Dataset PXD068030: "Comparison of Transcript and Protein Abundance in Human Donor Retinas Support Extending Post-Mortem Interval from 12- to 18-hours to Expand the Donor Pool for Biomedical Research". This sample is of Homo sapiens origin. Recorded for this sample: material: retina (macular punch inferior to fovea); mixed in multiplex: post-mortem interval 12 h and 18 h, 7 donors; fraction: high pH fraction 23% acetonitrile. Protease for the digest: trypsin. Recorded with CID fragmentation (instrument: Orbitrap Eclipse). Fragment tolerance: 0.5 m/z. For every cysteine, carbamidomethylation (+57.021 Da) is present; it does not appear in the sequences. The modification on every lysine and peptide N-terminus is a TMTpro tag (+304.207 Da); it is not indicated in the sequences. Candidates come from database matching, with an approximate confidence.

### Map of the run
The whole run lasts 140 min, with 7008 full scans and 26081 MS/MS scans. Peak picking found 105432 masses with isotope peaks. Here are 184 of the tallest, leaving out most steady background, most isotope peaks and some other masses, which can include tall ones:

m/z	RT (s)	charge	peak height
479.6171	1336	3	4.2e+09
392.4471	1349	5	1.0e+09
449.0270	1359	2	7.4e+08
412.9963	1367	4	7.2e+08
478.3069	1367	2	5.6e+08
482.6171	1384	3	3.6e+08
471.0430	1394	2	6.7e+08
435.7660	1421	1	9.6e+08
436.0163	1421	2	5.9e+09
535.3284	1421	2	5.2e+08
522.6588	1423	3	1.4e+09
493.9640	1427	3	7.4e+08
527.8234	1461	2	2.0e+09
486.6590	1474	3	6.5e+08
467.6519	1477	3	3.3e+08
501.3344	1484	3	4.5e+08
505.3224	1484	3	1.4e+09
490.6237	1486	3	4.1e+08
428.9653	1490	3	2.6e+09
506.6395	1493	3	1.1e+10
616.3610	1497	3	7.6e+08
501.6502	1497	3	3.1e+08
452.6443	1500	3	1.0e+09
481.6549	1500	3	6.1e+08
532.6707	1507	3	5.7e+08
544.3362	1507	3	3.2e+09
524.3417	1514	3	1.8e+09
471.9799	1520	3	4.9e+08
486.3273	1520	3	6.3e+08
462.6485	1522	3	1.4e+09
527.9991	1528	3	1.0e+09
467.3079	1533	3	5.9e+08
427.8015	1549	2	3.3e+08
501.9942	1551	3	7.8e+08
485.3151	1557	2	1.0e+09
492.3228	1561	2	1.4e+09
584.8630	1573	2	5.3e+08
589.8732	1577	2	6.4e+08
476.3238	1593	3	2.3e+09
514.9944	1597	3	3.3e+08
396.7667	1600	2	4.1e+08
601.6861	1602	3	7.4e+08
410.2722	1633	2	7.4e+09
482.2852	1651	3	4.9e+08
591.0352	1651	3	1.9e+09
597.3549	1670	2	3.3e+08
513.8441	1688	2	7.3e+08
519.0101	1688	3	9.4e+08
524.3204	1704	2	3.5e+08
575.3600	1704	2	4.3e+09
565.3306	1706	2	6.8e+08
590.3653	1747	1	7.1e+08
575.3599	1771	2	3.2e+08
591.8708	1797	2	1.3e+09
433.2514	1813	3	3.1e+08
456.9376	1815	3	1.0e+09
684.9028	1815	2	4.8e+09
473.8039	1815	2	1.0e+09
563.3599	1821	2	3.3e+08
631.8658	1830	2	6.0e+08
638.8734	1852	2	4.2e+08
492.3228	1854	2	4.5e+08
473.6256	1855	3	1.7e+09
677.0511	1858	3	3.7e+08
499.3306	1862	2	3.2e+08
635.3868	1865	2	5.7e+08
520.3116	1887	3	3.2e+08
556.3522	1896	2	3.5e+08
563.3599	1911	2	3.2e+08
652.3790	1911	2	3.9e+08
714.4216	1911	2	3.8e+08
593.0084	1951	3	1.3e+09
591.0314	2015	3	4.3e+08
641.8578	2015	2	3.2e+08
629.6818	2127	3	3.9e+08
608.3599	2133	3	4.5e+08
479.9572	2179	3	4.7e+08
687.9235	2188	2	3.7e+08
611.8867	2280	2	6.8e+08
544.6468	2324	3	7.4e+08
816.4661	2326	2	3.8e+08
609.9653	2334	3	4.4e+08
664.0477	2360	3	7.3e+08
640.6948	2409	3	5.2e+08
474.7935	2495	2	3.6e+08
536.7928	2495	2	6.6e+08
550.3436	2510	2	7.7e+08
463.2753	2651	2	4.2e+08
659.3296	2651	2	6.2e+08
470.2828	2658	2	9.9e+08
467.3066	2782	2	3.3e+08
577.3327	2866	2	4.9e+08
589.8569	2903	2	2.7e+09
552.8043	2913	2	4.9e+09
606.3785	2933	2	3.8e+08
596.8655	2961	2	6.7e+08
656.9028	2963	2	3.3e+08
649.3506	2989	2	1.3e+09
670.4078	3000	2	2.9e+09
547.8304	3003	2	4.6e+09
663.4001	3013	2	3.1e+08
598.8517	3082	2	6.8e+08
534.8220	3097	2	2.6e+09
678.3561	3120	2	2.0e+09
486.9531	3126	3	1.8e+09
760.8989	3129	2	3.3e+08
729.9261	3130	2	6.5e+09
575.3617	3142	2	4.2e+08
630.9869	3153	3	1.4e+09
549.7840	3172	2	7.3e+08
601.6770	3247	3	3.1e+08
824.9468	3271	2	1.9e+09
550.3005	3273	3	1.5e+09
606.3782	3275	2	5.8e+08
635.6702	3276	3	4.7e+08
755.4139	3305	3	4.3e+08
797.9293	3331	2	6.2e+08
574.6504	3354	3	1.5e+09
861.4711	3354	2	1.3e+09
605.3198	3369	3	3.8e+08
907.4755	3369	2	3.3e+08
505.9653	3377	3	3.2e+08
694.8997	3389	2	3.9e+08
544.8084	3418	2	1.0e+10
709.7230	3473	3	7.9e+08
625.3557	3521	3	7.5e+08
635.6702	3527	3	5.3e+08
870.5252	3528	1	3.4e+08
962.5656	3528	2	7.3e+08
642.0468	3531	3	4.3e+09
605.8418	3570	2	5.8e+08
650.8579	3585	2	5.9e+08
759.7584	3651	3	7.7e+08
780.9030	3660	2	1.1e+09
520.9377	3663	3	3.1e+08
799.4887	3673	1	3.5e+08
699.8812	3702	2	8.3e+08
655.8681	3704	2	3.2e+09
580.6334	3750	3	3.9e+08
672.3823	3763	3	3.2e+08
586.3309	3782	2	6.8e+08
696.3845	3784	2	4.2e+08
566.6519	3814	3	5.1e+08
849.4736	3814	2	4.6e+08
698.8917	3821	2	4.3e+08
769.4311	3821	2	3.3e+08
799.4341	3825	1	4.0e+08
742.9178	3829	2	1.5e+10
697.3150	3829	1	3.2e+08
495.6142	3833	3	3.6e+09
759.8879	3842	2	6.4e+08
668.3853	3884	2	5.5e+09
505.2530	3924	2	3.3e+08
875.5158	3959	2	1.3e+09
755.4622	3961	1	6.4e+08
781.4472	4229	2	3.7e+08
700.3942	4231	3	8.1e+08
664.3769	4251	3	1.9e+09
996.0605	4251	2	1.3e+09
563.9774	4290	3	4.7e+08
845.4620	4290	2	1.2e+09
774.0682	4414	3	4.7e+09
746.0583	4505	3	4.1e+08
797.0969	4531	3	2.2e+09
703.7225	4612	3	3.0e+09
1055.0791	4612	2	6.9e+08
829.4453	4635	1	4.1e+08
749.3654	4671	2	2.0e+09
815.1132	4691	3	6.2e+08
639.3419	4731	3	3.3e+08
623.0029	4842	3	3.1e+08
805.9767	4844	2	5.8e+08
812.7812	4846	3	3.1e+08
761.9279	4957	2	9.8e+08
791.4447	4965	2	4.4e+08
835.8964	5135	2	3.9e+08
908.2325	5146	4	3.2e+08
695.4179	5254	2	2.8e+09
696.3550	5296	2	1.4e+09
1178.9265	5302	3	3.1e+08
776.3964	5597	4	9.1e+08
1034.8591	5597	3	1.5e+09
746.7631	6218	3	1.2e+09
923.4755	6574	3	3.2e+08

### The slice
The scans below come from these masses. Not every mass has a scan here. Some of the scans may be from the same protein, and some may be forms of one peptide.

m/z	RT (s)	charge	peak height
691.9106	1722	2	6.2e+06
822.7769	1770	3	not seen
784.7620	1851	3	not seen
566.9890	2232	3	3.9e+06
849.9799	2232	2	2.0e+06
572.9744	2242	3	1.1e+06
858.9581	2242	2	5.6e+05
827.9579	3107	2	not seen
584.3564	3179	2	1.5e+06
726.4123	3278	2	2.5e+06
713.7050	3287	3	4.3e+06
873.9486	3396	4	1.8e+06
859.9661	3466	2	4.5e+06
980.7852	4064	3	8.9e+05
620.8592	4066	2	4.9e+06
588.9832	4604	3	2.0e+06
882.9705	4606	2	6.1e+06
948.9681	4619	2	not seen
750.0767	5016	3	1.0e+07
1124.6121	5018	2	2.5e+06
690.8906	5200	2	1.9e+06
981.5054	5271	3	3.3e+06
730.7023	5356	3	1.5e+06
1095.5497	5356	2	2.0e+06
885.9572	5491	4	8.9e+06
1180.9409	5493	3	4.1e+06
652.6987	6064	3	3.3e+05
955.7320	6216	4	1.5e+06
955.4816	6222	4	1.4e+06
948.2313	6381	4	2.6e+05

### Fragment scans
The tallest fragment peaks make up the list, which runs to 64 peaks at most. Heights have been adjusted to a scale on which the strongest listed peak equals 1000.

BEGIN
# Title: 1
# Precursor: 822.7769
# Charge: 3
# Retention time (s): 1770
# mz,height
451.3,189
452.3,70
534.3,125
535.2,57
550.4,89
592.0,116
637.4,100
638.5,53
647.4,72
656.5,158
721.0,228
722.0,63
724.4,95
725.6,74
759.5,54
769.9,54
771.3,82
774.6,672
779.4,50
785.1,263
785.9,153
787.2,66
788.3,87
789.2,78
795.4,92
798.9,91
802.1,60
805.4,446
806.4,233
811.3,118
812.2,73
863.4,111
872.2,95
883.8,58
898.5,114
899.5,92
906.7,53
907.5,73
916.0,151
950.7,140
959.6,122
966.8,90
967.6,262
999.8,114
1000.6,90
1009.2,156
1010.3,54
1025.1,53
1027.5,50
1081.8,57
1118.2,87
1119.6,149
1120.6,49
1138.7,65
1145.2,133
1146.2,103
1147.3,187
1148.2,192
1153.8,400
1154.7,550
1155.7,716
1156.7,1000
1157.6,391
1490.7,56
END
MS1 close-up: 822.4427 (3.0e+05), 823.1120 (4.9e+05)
Identified fragments:
451.3,y1
452.3,y1 isotope
534.3,b2
535.2,b2 isotope
550.4,y2
592.0,b5 2+
637.4,y3
638.5,y3 isotope
656.5,b6 2+
721.0,b7 2+
724.4,y4
785.1,b8 2+
811.3,y5
812.2,y5 isotope
872.2,b10 2+
898.5,y6
966.8,y12 2+ or b3
1154.7,a5
1155.7,y8
ID: NDKSEEEQSSSSVK
Match confidence: very high
From: Heterogeneous nuclear ribonucleoproteins C1/C2 (HNRNPC, P07910)

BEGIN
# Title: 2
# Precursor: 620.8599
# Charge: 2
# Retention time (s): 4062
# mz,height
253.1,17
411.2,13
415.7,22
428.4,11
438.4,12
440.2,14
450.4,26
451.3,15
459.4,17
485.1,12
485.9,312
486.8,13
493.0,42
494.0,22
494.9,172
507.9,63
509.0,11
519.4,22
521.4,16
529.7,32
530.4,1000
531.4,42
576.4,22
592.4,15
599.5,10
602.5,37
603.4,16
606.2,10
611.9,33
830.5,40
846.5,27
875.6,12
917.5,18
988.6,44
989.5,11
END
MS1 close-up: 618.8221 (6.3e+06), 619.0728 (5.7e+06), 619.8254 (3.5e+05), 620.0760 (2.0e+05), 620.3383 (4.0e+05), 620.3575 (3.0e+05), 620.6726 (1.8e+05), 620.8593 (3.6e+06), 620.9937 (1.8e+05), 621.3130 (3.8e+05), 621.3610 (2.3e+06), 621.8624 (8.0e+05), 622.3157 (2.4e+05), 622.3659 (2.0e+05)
Identified fragments:
253.1,y2
494.9,b7 2+
519.4,b2
602.5,b3-H2O
603.4,b3-H2O isotope
611.9,p-H2O 2+
830.5,b5
917.5,b6
988.6,b7
989.5,b7 isotope
ID: TLTPISAAY
Match confidence: high
From: Bifunctional purine biosynthesis protein ATIC (ATIC, P31939)

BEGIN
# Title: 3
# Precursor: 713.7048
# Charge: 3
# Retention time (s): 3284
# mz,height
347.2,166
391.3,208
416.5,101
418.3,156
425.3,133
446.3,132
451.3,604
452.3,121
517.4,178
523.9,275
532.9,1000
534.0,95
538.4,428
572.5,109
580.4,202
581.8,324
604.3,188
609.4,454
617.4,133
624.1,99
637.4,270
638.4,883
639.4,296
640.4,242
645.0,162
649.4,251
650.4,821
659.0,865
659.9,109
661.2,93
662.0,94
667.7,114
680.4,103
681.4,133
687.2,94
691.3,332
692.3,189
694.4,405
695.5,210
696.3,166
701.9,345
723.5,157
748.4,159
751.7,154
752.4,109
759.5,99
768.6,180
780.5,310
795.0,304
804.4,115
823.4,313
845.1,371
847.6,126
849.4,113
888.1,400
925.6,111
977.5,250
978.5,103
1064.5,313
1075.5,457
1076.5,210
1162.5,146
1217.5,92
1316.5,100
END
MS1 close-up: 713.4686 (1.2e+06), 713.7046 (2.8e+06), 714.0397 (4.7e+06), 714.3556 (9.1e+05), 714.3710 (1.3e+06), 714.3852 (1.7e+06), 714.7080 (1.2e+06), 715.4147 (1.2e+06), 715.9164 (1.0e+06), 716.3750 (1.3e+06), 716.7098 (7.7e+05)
Identified fragments:
418.3,b1
451.3,y1
452.3,y1 isotope
517.4,b2
580.4,y2
609.4,b7 2+
637.4,y3
650.4,y9 2+
659.0,b8 2+
680.4,b3
694.4,y4
695.5,y4 isotope
723.5,b9 2+
751.7,b10 2+
780.5,b11 2+
823.4,y5
845.1,b12 2+
1217.5,b7
1316.5,b8
ID: IVYCTM[Oxidation]EVEGGEK
Match confidence: very high
From: Calcium-dependent secretion activator 1 (CADPS, Q9ULU8)

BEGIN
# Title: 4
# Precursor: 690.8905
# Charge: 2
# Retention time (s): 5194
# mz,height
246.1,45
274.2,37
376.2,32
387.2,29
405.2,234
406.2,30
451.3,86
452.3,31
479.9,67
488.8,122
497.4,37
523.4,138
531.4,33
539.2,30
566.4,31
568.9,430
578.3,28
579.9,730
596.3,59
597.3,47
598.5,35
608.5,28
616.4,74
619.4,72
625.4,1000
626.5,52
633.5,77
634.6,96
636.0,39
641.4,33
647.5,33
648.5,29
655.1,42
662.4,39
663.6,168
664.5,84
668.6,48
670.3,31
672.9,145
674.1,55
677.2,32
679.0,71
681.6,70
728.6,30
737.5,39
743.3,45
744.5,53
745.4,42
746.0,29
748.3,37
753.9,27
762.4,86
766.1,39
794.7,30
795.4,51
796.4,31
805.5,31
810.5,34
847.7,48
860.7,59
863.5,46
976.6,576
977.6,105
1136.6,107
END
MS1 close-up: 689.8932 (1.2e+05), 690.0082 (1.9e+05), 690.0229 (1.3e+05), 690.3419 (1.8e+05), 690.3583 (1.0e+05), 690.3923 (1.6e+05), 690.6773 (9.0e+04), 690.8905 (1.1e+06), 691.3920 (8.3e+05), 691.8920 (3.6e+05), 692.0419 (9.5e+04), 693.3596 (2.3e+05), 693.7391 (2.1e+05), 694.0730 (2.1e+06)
Identified fragments:
387.2,y3-H2O
405.2,y3
406.2,y3 isotope
616.4,b3-NH3
619.4,y5
633.5,b3
744.5,b4-H2O
748.3,y6
762.4,b4
863.5,b5
976.6,b6
977.6,b6 isotope
1136.6,b7
ID: QSLETICLL
Match confidence: very high
From: Serine/threonine-protein phosphatase PP1-beta catalytic subunit (PPP1CB, P62140) (or a close relative)

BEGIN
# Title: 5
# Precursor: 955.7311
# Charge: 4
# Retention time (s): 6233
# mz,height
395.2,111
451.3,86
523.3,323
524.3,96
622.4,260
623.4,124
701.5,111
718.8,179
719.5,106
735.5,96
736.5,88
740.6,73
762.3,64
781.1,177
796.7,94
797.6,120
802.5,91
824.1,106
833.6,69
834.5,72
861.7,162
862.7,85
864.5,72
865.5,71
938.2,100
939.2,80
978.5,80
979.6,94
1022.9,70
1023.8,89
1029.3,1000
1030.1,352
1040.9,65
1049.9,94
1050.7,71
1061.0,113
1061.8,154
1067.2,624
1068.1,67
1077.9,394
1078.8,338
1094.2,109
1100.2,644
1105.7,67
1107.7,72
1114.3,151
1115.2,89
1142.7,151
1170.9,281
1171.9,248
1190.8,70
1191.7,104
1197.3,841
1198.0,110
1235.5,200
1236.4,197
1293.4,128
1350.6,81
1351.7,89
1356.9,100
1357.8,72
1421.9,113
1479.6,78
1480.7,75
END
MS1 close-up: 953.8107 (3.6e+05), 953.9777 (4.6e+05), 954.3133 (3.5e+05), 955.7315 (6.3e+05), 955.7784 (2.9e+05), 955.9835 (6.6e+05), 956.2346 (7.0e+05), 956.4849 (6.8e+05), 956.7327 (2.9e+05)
Identified fragments:
395.2,y3
523.3,y4
524.3,y4 isotope
622.4,y5
623.4,y5 isotope
701.5,b4
735.5,y6
802.5,b5
861.7,b13 2+
864.5,y7
978.5,y8
1049.9,y14 2+
1077.9,b14 2+
1105.7,y15-H2O 2+
1107.7,y9
1170.9,b15 2+ or y16 2+
1190.8,b9
1235.5,y17 2+ or b16 2+
1350.6,b10
1351.7,y11
1421.9,b19 2+
1479.6,b11
ID: LGLLTSDADCEIEKWEDQ[Deamidated]ENEIVQYGR
Match confidence: low
Not ruled out: LGLLTSDADCEIEKWEDQENEIVQYGR via the M+1 peak (very low); LGLLTSDADCEIEKWEDQEN[Deamidated]EIVQYGR (very low)
From: Alpha-catulin (CTNNAL1, Q9UBT7), if the peptide is right

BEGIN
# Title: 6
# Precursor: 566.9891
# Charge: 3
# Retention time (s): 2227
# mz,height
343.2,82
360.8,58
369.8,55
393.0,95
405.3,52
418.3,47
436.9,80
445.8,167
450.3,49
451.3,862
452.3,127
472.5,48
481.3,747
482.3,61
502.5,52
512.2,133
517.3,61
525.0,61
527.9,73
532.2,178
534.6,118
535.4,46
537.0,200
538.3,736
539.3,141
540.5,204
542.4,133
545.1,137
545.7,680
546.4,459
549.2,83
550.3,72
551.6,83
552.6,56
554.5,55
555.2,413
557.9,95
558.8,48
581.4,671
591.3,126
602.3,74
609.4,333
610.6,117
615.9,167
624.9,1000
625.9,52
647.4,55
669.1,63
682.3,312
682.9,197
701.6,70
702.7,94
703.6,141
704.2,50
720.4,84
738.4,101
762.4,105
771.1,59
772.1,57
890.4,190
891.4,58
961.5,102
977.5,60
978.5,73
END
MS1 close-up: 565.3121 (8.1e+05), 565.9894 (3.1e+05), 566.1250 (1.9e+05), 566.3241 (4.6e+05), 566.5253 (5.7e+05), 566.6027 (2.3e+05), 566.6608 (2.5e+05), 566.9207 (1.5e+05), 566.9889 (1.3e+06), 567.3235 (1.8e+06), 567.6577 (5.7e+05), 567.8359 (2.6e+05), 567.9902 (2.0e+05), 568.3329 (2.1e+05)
Identified fragments:
369.8,y4 2+
405.3,y5 2+
418.3,b1
445.8,b5 2+
451.3,y1
452.3,y1 isotope
481.3,b6 2+
538.3,y2
539.3,y2 isotope
545.7,b7 2+
546.4,b2
581.4,b8 2+
591.3,y3-H2O
609.4,y3
615.9,b9-H2O 2+
624.9,b9 2+
647.4,b3
720.4,y4-H2O
738.4,y4
762.4,b4
890.4,b5
891.4,b5 isotope
961.5,b6
ID: LQTDQAEASK
Match confidence: very high
From: Calcium-dependent secretion activator 1 (CADPS, Q9ULU8)

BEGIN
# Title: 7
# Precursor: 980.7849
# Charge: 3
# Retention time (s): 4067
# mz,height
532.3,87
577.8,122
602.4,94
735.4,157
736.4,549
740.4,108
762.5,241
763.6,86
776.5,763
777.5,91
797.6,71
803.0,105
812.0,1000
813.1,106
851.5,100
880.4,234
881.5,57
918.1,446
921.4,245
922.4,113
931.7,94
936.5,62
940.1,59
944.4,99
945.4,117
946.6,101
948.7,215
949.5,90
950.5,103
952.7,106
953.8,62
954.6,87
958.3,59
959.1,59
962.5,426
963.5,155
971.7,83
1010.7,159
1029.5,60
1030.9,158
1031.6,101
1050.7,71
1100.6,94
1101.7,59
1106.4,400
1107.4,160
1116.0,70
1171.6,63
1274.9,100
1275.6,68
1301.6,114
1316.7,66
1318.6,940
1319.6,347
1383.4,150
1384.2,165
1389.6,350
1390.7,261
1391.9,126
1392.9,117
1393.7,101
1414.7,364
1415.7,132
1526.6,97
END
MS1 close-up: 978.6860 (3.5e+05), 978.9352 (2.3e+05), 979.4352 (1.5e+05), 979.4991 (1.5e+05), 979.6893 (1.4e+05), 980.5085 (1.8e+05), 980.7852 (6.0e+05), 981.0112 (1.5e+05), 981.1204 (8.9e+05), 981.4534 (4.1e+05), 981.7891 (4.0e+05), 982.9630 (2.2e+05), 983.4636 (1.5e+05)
Identified fragments:
602.4,b3
776.5,b10 2+
803.0,b11-H2O 2+
812.0,b11 2+
851.5,b12-H2O 2+
880.4,b5
881.5,b5 isotope
918.1,b13 2+
921.4,y7
922.4,y7 isotope
1010.7,b15 2+
1030.9,y17 2+
1106.4,y9
1107.4,y9 isotope
1116.0,b17 2+
1274.9,y21 2+
1301.6,b8
1318.6,y11
1319.6,y11 isotope
1389.6,y12
1390.7,y12 isotope
1414.7,b9
1415.7,b9 isotope
1526.6,y13
ID: SPLYDNCFLHAPDGQPLCTCDR
Match confidence: very high
From: Exonuclease 3'-5' domain-containing protein 2 (EXD2, Q9NVH0)

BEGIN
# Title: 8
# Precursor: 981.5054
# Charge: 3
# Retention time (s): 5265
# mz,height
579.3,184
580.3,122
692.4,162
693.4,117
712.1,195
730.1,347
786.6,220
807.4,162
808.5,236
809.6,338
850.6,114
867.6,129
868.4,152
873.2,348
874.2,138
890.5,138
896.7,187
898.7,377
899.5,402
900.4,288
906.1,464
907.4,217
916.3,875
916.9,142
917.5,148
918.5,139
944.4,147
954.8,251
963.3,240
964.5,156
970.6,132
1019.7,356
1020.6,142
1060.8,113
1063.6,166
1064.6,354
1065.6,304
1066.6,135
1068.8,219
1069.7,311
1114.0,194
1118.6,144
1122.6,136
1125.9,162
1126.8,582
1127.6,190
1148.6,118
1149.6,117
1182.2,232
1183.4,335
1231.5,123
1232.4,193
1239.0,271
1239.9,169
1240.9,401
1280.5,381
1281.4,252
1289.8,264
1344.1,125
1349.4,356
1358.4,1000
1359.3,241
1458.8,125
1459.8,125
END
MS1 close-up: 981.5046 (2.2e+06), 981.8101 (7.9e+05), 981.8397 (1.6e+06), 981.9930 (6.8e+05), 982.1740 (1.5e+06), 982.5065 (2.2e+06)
Identified fragments: no assignments
ID: no peptide assigned

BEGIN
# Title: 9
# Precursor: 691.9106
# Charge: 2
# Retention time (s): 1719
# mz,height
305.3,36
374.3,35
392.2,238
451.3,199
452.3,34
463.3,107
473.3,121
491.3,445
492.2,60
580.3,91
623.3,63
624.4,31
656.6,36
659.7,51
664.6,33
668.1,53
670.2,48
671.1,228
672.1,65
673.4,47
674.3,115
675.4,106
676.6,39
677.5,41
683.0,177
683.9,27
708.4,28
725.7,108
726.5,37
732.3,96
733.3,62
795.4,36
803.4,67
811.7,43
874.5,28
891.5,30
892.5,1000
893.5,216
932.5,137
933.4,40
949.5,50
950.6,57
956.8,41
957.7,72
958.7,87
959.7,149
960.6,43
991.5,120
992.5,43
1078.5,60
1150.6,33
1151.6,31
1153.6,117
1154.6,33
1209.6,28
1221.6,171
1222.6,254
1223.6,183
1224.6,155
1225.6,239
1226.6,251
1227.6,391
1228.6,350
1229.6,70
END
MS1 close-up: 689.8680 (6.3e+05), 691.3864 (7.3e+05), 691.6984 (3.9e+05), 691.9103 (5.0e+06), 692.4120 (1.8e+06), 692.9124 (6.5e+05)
Identified fragments:
392.2,b1
451.3,y1
452.3,y1 isotope
463.3,a2
473.3,b2-H2O
491.3,b2
492.2,b2 isotope
580.3,y2
675.4,b4
676.6,b4 isotope
683.0,p-H2O 2+
708.4,y3
795.4,y4
803.4,b5
874.5,y5-H2O
892.5,y5
893.5,y5 isotope
932.5,b6
933.4,b6 isotope
991.5,y6
992.5,y6 isotope
ID: SVPSQEK
Match confidence: very high
From: Sodium bicarbonate cotransporter 3 (SLC4A7, Q9Y6M7)

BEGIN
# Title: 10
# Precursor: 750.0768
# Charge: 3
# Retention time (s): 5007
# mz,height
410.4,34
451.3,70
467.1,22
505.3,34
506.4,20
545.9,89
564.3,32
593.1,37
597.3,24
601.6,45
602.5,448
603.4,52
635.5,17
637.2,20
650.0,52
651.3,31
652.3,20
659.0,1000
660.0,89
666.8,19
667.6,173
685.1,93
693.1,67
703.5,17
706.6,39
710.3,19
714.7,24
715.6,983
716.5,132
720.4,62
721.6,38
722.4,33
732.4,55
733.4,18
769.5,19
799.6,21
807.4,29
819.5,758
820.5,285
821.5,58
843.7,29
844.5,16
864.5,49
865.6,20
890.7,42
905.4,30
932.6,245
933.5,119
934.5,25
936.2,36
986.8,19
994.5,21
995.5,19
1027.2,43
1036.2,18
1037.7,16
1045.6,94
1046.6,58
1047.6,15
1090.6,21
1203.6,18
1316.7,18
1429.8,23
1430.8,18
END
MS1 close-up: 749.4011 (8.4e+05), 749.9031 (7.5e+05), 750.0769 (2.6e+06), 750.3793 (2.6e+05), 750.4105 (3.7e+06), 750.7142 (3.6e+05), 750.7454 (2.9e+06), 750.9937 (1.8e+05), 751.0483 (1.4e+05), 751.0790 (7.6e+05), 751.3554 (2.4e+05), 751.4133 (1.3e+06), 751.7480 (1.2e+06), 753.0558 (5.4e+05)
Identified fragments:
410.4,y7 2+
451.3,y3
545.9,b8 2+
564.3,y4
602.5,b9 2+
650.0,b10-H2O 2+
651.3,y5
659.0,b10 2+
693.1,y12 2+
715.6,b11 2+
720.4,b4
799.6,b13 2+
807.4,b5
819.5,y7
820.5,y7 isotope
864.5,b6
865.6,b6 isotope
890.7,b15-H2O 2+
932.6,y8
1045.6,y9
1046.6,y9 isotope
1090.6,b8
1203.6,b9
1316.7,b10
1429.8,b11
1430.8,b11 isotope
ID: TQDASGPELILPASIEFR
Match confidence: very high
From: Afadin (AFDN, P55196)

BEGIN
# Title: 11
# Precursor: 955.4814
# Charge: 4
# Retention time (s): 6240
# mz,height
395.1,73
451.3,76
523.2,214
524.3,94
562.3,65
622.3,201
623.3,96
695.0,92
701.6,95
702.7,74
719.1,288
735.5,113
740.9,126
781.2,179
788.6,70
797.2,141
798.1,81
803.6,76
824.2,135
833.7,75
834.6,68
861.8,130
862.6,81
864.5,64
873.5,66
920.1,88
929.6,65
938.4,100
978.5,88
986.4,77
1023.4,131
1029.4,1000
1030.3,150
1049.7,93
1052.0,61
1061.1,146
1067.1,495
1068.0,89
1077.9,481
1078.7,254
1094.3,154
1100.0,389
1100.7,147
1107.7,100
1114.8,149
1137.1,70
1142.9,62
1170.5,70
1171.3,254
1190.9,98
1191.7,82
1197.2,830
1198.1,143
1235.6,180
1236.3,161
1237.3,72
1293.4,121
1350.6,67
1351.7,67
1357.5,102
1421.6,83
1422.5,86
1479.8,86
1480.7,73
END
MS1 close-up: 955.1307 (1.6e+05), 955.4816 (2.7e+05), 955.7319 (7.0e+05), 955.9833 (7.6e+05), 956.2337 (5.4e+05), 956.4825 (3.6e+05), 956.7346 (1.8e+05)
Identified fragments:
395.1,y3
523.2,y4
524.3,y4 isotope
622.3,y5
623.3,y5 isotope
701.6,b4
735.5,y6
833.7,y13 2+
861.8,b13 2+
864.5,y7
978.5,y8
1049.7,y14 2+
1077.9,b14 2+
1107.7,y9
1235.6,y10
1421.6,b19 2+
1479.8,b11 or y12
ID: LGLLTSDADCEIEKWEDQENEIVQYGR
Match confidence: very high
From: Alpha-catulin (CTNNAL1, Q9UBT7)

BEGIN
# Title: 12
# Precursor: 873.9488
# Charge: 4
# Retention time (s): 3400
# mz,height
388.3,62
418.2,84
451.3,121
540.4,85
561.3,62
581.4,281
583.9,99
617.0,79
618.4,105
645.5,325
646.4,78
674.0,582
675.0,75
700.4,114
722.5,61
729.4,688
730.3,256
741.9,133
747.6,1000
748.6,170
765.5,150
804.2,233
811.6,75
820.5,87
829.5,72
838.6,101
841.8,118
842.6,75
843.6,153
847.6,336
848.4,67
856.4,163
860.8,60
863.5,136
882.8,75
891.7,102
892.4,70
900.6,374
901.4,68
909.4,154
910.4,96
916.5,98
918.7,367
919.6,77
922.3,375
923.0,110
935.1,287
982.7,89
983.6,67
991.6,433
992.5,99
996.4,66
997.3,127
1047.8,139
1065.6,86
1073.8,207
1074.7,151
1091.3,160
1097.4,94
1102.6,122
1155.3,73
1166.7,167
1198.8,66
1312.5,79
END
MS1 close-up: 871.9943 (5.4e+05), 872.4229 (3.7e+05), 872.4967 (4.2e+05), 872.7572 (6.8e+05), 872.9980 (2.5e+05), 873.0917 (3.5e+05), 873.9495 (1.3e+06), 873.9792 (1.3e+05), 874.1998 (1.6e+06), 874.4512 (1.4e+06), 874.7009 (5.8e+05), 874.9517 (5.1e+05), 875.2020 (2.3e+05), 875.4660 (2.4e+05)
Identified fragments:
418.2,y4
581.4,y8 2+
617.0,y9 2+
645.5,y10 2+
674.0,y11 2+
729.4,y7
730.3,y7 isotope
747.6,y12 2+
804.2,y13 2+
820.5,b5-H2O or b13-H2O 2+
829.5,b13 2+
838.6,y14-H2O 2+ or b5
847.6,y14 2+
900.6,b15 2+
909.4,b6
910.4,b6 isotope
918.7,y16 2+
922.3,b22 3+
935.1,b16-H2O 2+
991.6,b17-H2O 2+
996.4,b7
997.3,y17 2+
1047.8,y18 2+
1073.8,b18 2+
1091.3,y19 2+
1097.4,b8
1102.6,b19 2+
1155.3,y20 2+
1166.7,b21 2+
1198.8,y21 2+
1312.5,b10
ID: EDDSSASTSQSTR[Deamidated]AASIFGGAKPVDTAAR
Match confidence: high
From: Eukaryotic translation initiation factor 4B (EIF4B, P23588)

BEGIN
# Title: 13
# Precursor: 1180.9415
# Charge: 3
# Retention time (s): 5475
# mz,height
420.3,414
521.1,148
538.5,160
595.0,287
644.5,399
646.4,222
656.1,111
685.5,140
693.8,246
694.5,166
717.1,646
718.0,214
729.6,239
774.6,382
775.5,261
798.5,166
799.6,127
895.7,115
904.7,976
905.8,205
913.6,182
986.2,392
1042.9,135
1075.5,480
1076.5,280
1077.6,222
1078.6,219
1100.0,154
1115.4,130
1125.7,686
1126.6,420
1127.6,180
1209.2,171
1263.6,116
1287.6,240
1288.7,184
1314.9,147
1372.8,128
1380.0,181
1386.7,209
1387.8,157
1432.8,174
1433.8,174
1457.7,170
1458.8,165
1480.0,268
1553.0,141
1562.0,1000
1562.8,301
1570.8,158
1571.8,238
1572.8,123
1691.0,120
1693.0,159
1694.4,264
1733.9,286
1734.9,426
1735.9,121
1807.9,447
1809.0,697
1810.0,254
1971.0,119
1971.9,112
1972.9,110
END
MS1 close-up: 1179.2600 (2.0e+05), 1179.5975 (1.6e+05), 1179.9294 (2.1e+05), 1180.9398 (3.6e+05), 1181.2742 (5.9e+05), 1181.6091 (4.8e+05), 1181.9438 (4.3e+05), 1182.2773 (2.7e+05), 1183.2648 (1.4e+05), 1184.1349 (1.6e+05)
Identified fragments:
420.3,b1
538.5,b7 2+
595.0,b8 2+
644.5,b9 2+
646.4,b3
685.5,y3
717.1,y10 2+
729.6,b11 2+
774.6,y11 2+
798.5,y4
904.7,y13 2+
913.6,y5
986.2,y14 2+
1042.9,y15 2+
1075.5,b7
1076.5,b7 isotope
1125.7,y7
1126.6,y7 isotope
1287.6,b9
1288.7,b9 isotope
1314.9,b21 2+
1386.7,b10
1387.8,b10 isotope
1432.8,y10
1433.8,y10 isotope
1457.7,b11
1458.8,b11 isotope
1570.8,b12
1733.9,b13
1807.9,y13
1971.0,y14
1971.9,y14 isotope
ID: DPEEQGDIVVALYPYDGIHPDDLSFK
Match confidence: very high
From: Tyrosine-protein kinase Lyn (LYN, P07948)

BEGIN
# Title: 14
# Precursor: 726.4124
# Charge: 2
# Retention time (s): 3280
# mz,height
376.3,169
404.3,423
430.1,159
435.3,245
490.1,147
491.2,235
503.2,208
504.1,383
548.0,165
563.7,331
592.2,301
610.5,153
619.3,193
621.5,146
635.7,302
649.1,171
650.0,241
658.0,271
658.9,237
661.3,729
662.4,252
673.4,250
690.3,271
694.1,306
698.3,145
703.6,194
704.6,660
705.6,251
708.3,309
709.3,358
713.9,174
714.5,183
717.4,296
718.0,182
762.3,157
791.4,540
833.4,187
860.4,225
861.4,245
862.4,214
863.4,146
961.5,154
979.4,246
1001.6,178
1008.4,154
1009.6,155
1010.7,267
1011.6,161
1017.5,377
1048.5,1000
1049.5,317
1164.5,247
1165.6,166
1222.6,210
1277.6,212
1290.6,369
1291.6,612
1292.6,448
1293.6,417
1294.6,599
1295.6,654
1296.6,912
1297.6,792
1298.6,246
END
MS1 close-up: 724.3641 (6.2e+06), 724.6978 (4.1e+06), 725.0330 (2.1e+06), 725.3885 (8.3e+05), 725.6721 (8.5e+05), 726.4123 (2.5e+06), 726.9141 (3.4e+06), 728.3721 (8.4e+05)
Identified fragments:
376.3,a1
404.3,b1
435.3,y3
491.2,b2
619.3,b3
661.3,y5
690.3,b4
717.4,p-H2O 2+
762.3,y6
791.4,b5
833.4,y7
961.5,y8
1017.5,b7
1048.5,y9
1049.5,y9 isotope
1164.5,b8
1165.6,b8 isotope
1277.6,b9
ID: VSQATPEFLR
Match confidence: very high
From: Protein-associating with the carboxyl-terminal domain of ezrin (SCYL3, Q8IZE3)

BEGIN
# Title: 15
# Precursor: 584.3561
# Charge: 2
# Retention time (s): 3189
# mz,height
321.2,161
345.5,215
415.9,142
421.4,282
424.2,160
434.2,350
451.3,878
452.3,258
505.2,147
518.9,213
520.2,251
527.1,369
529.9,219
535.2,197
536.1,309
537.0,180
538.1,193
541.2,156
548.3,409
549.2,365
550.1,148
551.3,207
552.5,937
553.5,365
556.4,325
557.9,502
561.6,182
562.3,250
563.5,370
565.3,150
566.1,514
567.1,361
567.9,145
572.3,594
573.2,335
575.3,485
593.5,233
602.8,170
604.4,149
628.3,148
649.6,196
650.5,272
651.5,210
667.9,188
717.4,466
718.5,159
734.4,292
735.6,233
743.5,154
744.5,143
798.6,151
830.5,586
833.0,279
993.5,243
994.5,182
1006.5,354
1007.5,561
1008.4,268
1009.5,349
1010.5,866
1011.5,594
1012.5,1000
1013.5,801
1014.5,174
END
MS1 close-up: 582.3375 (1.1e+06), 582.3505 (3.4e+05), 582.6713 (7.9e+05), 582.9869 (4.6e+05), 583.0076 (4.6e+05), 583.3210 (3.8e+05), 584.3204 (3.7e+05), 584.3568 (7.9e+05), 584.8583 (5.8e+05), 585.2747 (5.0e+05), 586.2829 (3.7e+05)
Identified fragments:
321.2,y2-NH3
434.2,b1
451.3,y3
452.3,y3 isotope
505.2,a2
575.3,p-H2O 2+
604.4,b3
717.4,b4
718.5,b4 isotope
734.4,y6
830.5,b5
993.5,b6
994.5,b6 isotope
ID: EVAILYR
Match confidence: high
From: E3 ubiquitin-protein ligase RNF213 (RNF213, Q63HN8)

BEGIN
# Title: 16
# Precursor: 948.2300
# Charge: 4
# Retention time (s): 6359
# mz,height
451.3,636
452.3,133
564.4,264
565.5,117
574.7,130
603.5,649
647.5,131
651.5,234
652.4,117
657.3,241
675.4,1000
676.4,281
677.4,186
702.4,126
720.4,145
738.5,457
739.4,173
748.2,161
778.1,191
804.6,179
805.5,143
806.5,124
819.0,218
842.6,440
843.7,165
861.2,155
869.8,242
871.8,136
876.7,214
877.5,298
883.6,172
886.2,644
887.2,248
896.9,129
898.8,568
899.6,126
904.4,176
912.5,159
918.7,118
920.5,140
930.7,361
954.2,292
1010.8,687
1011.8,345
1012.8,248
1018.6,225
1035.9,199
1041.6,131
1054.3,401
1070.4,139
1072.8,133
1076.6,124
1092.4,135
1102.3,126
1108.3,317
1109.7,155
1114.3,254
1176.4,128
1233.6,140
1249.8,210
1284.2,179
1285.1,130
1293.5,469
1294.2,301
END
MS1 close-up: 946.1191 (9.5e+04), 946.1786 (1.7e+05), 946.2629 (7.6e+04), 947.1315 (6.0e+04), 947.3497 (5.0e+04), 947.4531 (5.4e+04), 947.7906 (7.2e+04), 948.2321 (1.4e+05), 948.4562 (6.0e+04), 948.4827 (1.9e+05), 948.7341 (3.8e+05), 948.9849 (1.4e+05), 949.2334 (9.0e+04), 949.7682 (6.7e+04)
Identified fragments:
451.3,y1
452.3,y1 isotope
564.4,y2
565.5,y2 isotope
603.5,y9 2+
647.5,a3
651.5,y3
652.4,y3 isotope
675.4,b3
676.4,b3 isotope
720.4,y4-H2O or y11 2+
738.5,y4
739.4,y4 isotope
778.1,y12 2+
842.6,y13 2+
886.2,y14 2+
954.2,b14 2+
1010.8,b15 2+
1035.9,y17 2+
1054.3,b16 2+
1092.4,y18 2+
1109.7,b17-H2O 2+
1249.8,b19 2+
1284.2,b20-H2O 2+
1293.5,b20 2+
ID: EQLPPM[Oxidation]SEDFLLDALSEDFSGPQNASSLK
Match confidence: very high
From: Isoform 5 of Calpastatin (CAST, P20810-5) (or a close relative)

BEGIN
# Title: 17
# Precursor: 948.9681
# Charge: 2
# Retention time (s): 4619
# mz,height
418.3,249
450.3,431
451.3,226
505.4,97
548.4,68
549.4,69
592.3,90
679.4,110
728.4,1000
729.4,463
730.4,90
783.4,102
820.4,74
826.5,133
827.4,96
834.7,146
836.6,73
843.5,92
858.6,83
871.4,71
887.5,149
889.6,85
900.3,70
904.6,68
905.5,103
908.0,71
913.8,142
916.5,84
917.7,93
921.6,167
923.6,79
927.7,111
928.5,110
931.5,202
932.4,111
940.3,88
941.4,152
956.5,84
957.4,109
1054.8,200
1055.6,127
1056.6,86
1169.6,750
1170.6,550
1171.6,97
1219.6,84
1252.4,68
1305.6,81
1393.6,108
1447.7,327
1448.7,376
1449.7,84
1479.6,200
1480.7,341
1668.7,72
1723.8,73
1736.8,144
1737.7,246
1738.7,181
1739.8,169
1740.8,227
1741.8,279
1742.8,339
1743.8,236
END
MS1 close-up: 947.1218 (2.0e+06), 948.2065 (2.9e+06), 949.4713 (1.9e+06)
Identified fragments:
418.3,b1
450.3,y3
505.4,b2
548.4,y4-NH3
592.3,b3
679.4,b4
728.4,y5
729.4,y5 isotope
826.5,b5
843.5,y6
923.6,b6-H2O
940.3,p-H2O 2+
941.4,b6
956.5,y7
1169.6,b8
1170.6,b8 isotope
1305.6,y10
1447.7,b10
1479.6,y12
ID: LSSSFDLDYDFQR
Match confidence: very high
From: Heterogeneous nuclear ribonucleoproteins C1/C2 (HNRNPC, P07910)

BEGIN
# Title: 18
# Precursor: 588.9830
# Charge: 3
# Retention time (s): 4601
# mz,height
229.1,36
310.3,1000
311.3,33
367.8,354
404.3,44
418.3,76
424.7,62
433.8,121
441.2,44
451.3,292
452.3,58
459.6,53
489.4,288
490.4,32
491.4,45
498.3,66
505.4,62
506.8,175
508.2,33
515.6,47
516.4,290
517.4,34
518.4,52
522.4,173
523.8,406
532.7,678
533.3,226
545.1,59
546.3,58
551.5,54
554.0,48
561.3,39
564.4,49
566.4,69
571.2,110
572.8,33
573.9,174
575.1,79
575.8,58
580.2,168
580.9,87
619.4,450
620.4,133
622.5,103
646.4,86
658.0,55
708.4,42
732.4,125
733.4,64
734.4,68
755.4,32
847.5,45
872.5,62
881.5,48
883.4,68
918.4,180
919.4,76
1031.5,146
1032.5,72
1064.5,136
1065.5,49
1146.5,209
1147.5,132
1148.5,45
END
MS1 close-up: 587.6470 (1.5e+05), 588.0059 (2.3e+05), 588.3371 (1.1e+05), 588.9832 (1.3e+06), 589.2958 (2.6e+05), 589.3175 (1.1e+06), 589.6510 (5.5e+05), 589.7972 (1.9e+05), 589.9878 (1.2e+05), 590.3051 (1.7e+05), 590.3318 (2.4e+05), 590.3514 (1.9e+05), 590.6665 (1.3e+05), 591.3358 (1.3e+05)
Identified fragments:
310.3,b3 2+
451.3,y1
452.3,y1 isotope
459.6,y6 2+
573.9,y8 2+
619.4,b3
620.4,b3 isotope
732.4,y4 or b4
847.5,b5
918.4,y6
919.4,y6 isotope
1146.5,y8
1147.5,y8 isotope
ID: ENAIDGEHSGK
Match confidence: high
From: Semaphorin-3A (SEMA3A, Q14563)

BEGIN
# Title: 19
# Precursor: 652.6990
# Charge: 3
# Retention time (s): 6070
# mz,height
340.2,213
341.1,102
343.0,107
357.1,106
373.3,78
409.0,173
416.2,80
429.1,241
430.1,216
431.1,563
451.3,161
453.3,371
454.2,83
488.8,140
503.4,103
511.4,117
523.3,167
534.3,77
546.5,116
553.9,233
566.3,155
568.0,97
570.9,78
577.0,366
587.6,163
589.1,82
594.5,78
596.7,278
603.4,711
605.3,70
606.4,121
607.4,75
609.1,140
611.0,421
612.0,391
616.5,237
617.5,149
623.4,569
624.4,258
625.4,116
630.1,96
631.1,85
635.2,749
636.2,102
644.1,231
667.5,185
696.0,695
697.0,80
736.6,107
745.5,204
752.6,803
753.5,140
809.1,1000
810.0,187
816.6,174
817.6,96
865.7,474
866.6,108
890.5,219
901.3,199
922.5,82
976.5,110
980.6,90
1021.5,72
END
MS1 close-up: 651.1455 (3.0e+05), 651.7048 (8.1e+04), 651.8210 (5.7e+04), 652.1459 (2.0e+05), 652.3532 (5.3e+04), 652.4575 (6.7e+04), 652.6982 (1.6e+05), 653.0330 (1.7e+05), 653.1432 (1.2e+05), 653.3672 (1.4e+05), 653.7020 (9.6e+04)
Identified fragments:
340.2,y3
373.3,b4 2+
453.3,y4
454.2,y4 isotope
503.4,b2
546.5,b7 2+
566.3,y5
570.9,y10 2+
605.3,y6-H2O
606.4,y11 2+
611.0,b8 2+
616.5,b3
623.4,y6
624.4,y6 isotope
667.5,b9 2+
696.0,b10 2+
736.6,y7
745.5,b4
752.6,b11 2+
809.1,b12 2+
816.6,b5
817.6,b5 isotope
865.7,b13 2+
901.3,b14 2+
976.5,b6
980.6,y9
ID: VVIEACDELGIILAH
Match confidence: very high
From: Bifunctional purine biosynthesis protein ATIC (ATIC, P31939)

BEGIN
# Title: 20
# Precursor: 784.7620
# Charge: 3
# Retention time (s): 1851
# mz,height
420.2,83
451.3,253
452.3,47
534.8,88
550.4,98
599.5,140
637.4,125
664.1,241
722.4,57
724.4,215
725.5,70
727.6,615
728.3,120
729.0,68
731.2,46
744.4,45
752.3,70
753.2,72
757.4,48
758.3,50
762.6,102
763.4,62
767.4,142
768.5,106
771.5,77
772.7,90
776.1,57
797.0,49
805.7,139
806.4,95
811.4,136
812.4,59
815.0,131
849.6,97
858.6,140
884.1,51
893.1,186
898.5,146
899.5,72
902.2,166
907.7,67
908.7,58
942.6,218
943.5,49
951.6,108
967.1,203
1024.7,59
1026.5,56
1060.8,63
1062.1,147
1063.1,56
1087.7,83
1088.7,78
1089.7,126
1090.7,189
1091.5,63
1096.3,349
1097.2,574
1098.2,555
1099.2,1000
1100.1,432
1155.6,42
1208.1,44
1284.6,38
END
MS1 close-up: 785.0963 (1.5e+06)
Against scan 1, the neutral mass is about 114.04 Da lighter. Shared peaks include that scan's y1, y2, y3, y4, y5, y6 and y8. Shifted by that mass, divided by the ion's charge: that scan's b2 to 420.2 (b1 here), b5 2+ to 534.8 (b4 2+ here), b6 2+ to 599.5 (b5 2+ here), b7 2+ to 664.1 (b6 2+ here), b10 2+ to 815.0 (b9 2+ here).
Identified fragments:
420.2,b1
451.3,y1
452.3,y1 isotope
534.8,b4 2+
550.4,y2
599.5,b5 2+
637.4,y3
664.1,b6 2+
724.4,y4
725.5,y4 isotope
727.6,b7 2+
762.6,b8-H2O 2+
771.5,b8 2+
811.4,y5
812.4,y5 isotope
815.0,b9 2+
849.6,b10-H2O 2+
858.6,b10 2+
893.1,b11-H2O 2+
898.5,y6
899.5,y6 isotope
902.2,b11 2+
942.6,b12-H2O 2+
951.6,b12 2+
967.1,y12 2+
1026.5,y7
1155.6,y8
1284.6,y9
ID: DKSEEEQSSSSVK
Match confidence: very high
From: Heterogeneous nuclear ribonucleoproteins C1/C2 (HNRNPC, P07910)

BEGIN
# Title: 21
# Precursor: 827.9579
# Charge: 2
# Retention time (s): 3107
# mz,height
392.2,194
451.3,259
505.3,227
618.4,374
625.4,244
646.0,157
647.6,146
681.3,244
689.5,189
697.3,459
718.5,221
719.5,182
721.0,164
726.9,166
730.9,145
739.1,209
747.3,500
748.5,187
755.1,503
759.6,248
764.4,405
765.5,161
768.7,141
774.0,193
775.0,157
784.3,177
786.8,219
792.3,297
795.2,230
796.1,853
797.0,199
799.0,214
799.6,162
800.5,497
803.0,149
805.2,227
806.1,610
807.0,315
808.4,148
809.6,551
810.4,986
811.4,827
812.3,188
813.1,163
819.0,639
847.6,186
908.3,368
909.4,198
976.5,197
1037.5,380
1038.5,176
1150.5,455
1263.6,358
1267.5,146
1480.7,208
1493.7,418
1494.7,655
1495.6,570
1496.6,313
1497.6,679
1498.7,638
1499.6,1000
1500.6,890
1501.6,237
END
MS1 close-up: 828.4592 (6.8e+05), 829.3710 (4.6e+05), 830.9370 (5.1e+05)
Identified fragments:
392.2,b1
505.3,b2
618.4,b3
747.3,b4
748.5,b4 isotope
819.0,p-H2O 2+
908.3,y7
909.4,y7 isotope
976.5,b6
1037.5,y8
1038.5,y8 isotope
1150.5,y9
1263.6,y10
1267.5,b8
1480.7,b10
ID: SLLETQYQNVR
Match confidence: very high
From: N-alpha-acetyltransferase 80 (NAA80, Q93015)

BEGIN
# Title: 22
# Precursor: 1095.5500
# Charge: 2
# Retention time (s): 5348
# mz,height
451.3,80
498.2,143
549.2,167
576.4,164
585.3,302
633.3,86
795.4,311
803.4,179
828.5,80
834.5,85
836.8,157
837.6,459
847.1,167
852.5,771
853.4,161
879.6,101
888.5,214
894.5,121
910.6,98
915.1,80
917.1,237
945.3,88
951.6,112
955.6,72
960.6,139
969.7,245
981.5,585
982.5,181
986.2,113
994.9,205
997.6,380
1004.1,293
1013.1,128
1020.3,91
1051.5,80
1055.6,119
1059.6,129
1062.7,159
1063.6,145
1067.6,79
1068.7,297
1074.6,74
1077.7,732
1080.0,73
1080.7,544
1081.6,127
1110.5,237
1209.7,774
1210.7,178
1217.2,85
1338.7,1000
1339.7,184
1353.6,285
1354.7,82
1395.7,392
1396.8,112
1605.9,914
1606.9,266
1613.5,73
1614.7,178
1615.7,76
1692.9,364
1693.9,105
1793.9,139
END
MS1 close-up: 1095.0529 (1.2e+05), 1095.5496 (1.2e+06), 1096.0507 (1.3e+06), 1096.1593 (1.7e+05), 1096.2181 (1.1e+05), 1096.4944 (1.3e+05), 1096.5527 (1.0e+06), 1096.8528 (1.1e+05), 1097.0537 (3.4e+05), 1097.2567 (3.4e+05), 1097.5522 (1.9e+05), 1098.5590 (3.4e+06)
Identified fragments:
498.2,y5
576.4,b3
585.3,y6
633.3,b4
795.4,y8
834.5,y9-H2O
837.6,b6
852.5,y9
853.4,y9 isotope
894.5,b7
981.5,y10 or b8
1062.7,b9-H2O
1080.7,b9
1081.6,b9 isotope
1110.5,y11
1209.7,y12 or b10
1338.7,b11
1339.7,b11 isotope
1353.6,y14
1354.7,y14 isotope
1395.7,b12
1396.8,b12 isotope
1605.9,b14
1606.9,b14 isotope
1614.7,y17
1615.7,y17 isotope
1692.9,b15
1693.9,b15 isotope
1793.9,b16
ID: GTLGGFGSVEEGPLSTGSSF
Match confidence: very high
From: 17S U2 SnRNP complex component HTATSF1 (HTATSF1, O43719)

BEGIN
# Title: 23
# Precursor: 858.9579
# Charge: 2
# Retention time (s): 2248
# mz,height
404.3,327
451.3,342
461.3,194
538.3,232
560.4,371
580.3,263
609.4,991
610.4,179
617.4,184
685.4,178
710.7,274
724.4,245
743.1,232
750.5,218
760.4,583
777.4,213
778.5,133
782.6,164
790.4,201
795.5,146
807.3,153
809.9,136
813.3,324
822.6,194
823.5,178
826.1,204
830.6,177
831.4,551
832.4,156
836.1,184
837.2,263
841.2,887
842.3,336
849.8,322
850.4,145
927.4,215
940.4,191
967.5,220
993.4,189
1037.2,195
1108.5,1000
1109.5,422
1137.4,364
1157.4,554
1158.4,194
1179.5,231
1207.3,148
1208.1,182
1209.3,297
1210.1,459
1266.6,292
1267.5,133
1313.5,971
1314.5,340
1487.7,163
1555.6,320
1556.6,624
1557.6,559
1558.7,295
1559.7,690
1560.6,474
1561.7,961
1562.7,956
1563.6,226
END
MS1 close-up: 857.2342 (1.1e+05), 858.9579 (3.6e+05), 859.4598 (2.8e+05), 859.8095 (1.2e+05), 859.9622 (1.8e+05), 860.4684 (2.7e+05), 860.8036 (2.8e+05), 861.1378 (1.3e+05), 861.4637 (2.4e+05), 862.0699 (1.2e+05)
Identified fragments:
404.3,b1
451.3,y1
461.3,b2
538.3,y2
560.4,b3
609.4,y3
610.4,y3 isotope
617.4,b4
724.4,y4
777.4,b5
778.5,b5 isotope
849.8,p-H2O 2+
940.4,y6
993.4,b7
1108.5,b8
1109.5,b8 isotope
1157.4,y8
1158.4,y8 isotope
1179.5,b9
1266.6,b10
1267.5,b10 isotope
1313.5,y10
1314.5,y10 isotope
ID: VGVGCSEDASK
Match confidence: very high
From: Exonuclease 3'-5' domain-containing protein 2 (EXD2, Q9NVH0)

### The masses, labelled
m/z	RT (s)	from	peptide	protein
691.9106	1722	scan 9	SVPSQEK	SLC4A7
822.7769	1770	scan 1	NDKSEEEQSSSSVK	HNRNPC
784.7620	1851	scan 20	DKSEEEQSSSSVK	HNRNPC
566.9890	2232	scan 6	LQTDQAEASK	CADPS
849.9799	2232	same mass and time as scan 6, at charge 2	LQTDQAEASK	CADPS
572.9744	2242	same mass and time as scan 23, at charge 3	VGVGCSEDASK	EXD2
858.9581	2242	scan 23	VGVGCSEDASK	EXD2
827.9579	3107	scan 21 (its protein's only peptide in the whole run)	SLLETQYQNVR	NAA80 (rests on one peptide)
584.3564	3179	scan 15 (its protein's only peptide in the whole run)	EVAILYR	RNF213 (rests on one peptide)
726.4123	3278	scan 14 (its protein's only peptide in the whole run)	VSQATPEFLR	SCYL3 (rests on one peptide)
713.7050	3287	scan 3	IVYCTM[Oxidation]EVEGGEK	CADPS
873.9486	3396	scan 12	EDDSSASTSQSTR[Deamidated]AASIFGGAKPVDTAAR	EIF4B
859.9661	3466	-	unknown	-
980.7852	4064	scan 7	SPLYDNCFLHAPDGQPLCTCDR	EXD2
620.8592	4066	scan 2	TLTPISAAY	ATIC
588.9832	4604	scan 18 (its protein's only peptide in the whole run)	ENAIDGEHSGK	SEMA3A (rests on one peptide)
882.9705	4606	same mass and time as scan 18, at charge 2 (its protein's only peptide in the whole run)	ENAIDGEHSGK	SEMA3A (rests on one peptide)
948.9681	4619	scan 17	LSSSFDLDYDFQR	HNRNPC
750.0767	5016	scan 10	TQDASGPELILPASIEFR	AFDN
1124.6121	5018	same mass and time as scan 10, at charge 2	TQDASGPELILPASIEFR	AFDN
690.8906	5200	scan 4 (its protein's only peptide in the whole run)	QSLETICLL	PPP1CB (or a close relative) (rests on one peptide)
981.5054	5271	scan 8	unknown	-
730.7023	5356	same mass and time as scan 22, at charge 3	GTLGGFGSVEEGPLSTGSSF	HTATSF1
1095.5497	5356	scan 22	GTLGGFGSVEEGPLSTGSSF	HTATSF1
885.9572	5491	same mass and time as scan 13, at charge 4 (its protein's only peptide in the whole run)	DPEEQGDIVVALYPYDGIHPDDLSFK	LYN (rests on one peptide)
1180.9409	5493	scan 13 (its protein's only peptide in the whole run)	DPEEQGDIVVALYPYDGIHPDDLSFK	LYN (rests on one peptide)
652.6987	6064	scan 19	VVIEACDELGIILAH	ATIC
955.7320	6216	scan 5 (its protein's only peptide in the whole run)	LGLLTSDADCEIEKWEDQ[Deamidated]ENEIVQYGR (only a guess)	CTNNAL1, if the peptide is right (rests on one peptide)
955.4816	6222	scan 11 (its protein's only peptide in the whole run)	LGLLTSDADCEIEKWEDQENEIVQYGR	CTNNAL1 (rests on one peptide)
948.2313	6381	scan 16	EQLPPM[Oxidation]SEDFLLDALSEDFSGPQNASSLK	CAST (or a close relative)

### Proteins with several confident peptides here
- Scans 1, 17 and 20: 3 peptides of Heterogeneous nuclear ribonucleoproteins C1/C2 (HNRNPC, P07910). These scans cover residues 118-130 and 230-243 of its 306 residues.
- Scans 2 and 19: 2 peptides of Bifunctional purine biosynthesis protein ATIC (ATIC, P31939). These scans cover residues 295-303 and 570-584 of its 592 residues.
- Scans 3 and 6: 2 peptides of Calcium-dependent secretion activator 1 (CADPS, Q9ULU8). These scans cover residues 418-440 of its 1353 residues.
- Scans 7 and 23: 2 peptides of Exonuclease 3'-5' domain-containing protein 2 (EXD2, Q9NVH0). These scans cover residues 164-174 and 352-373 of its 621 residues.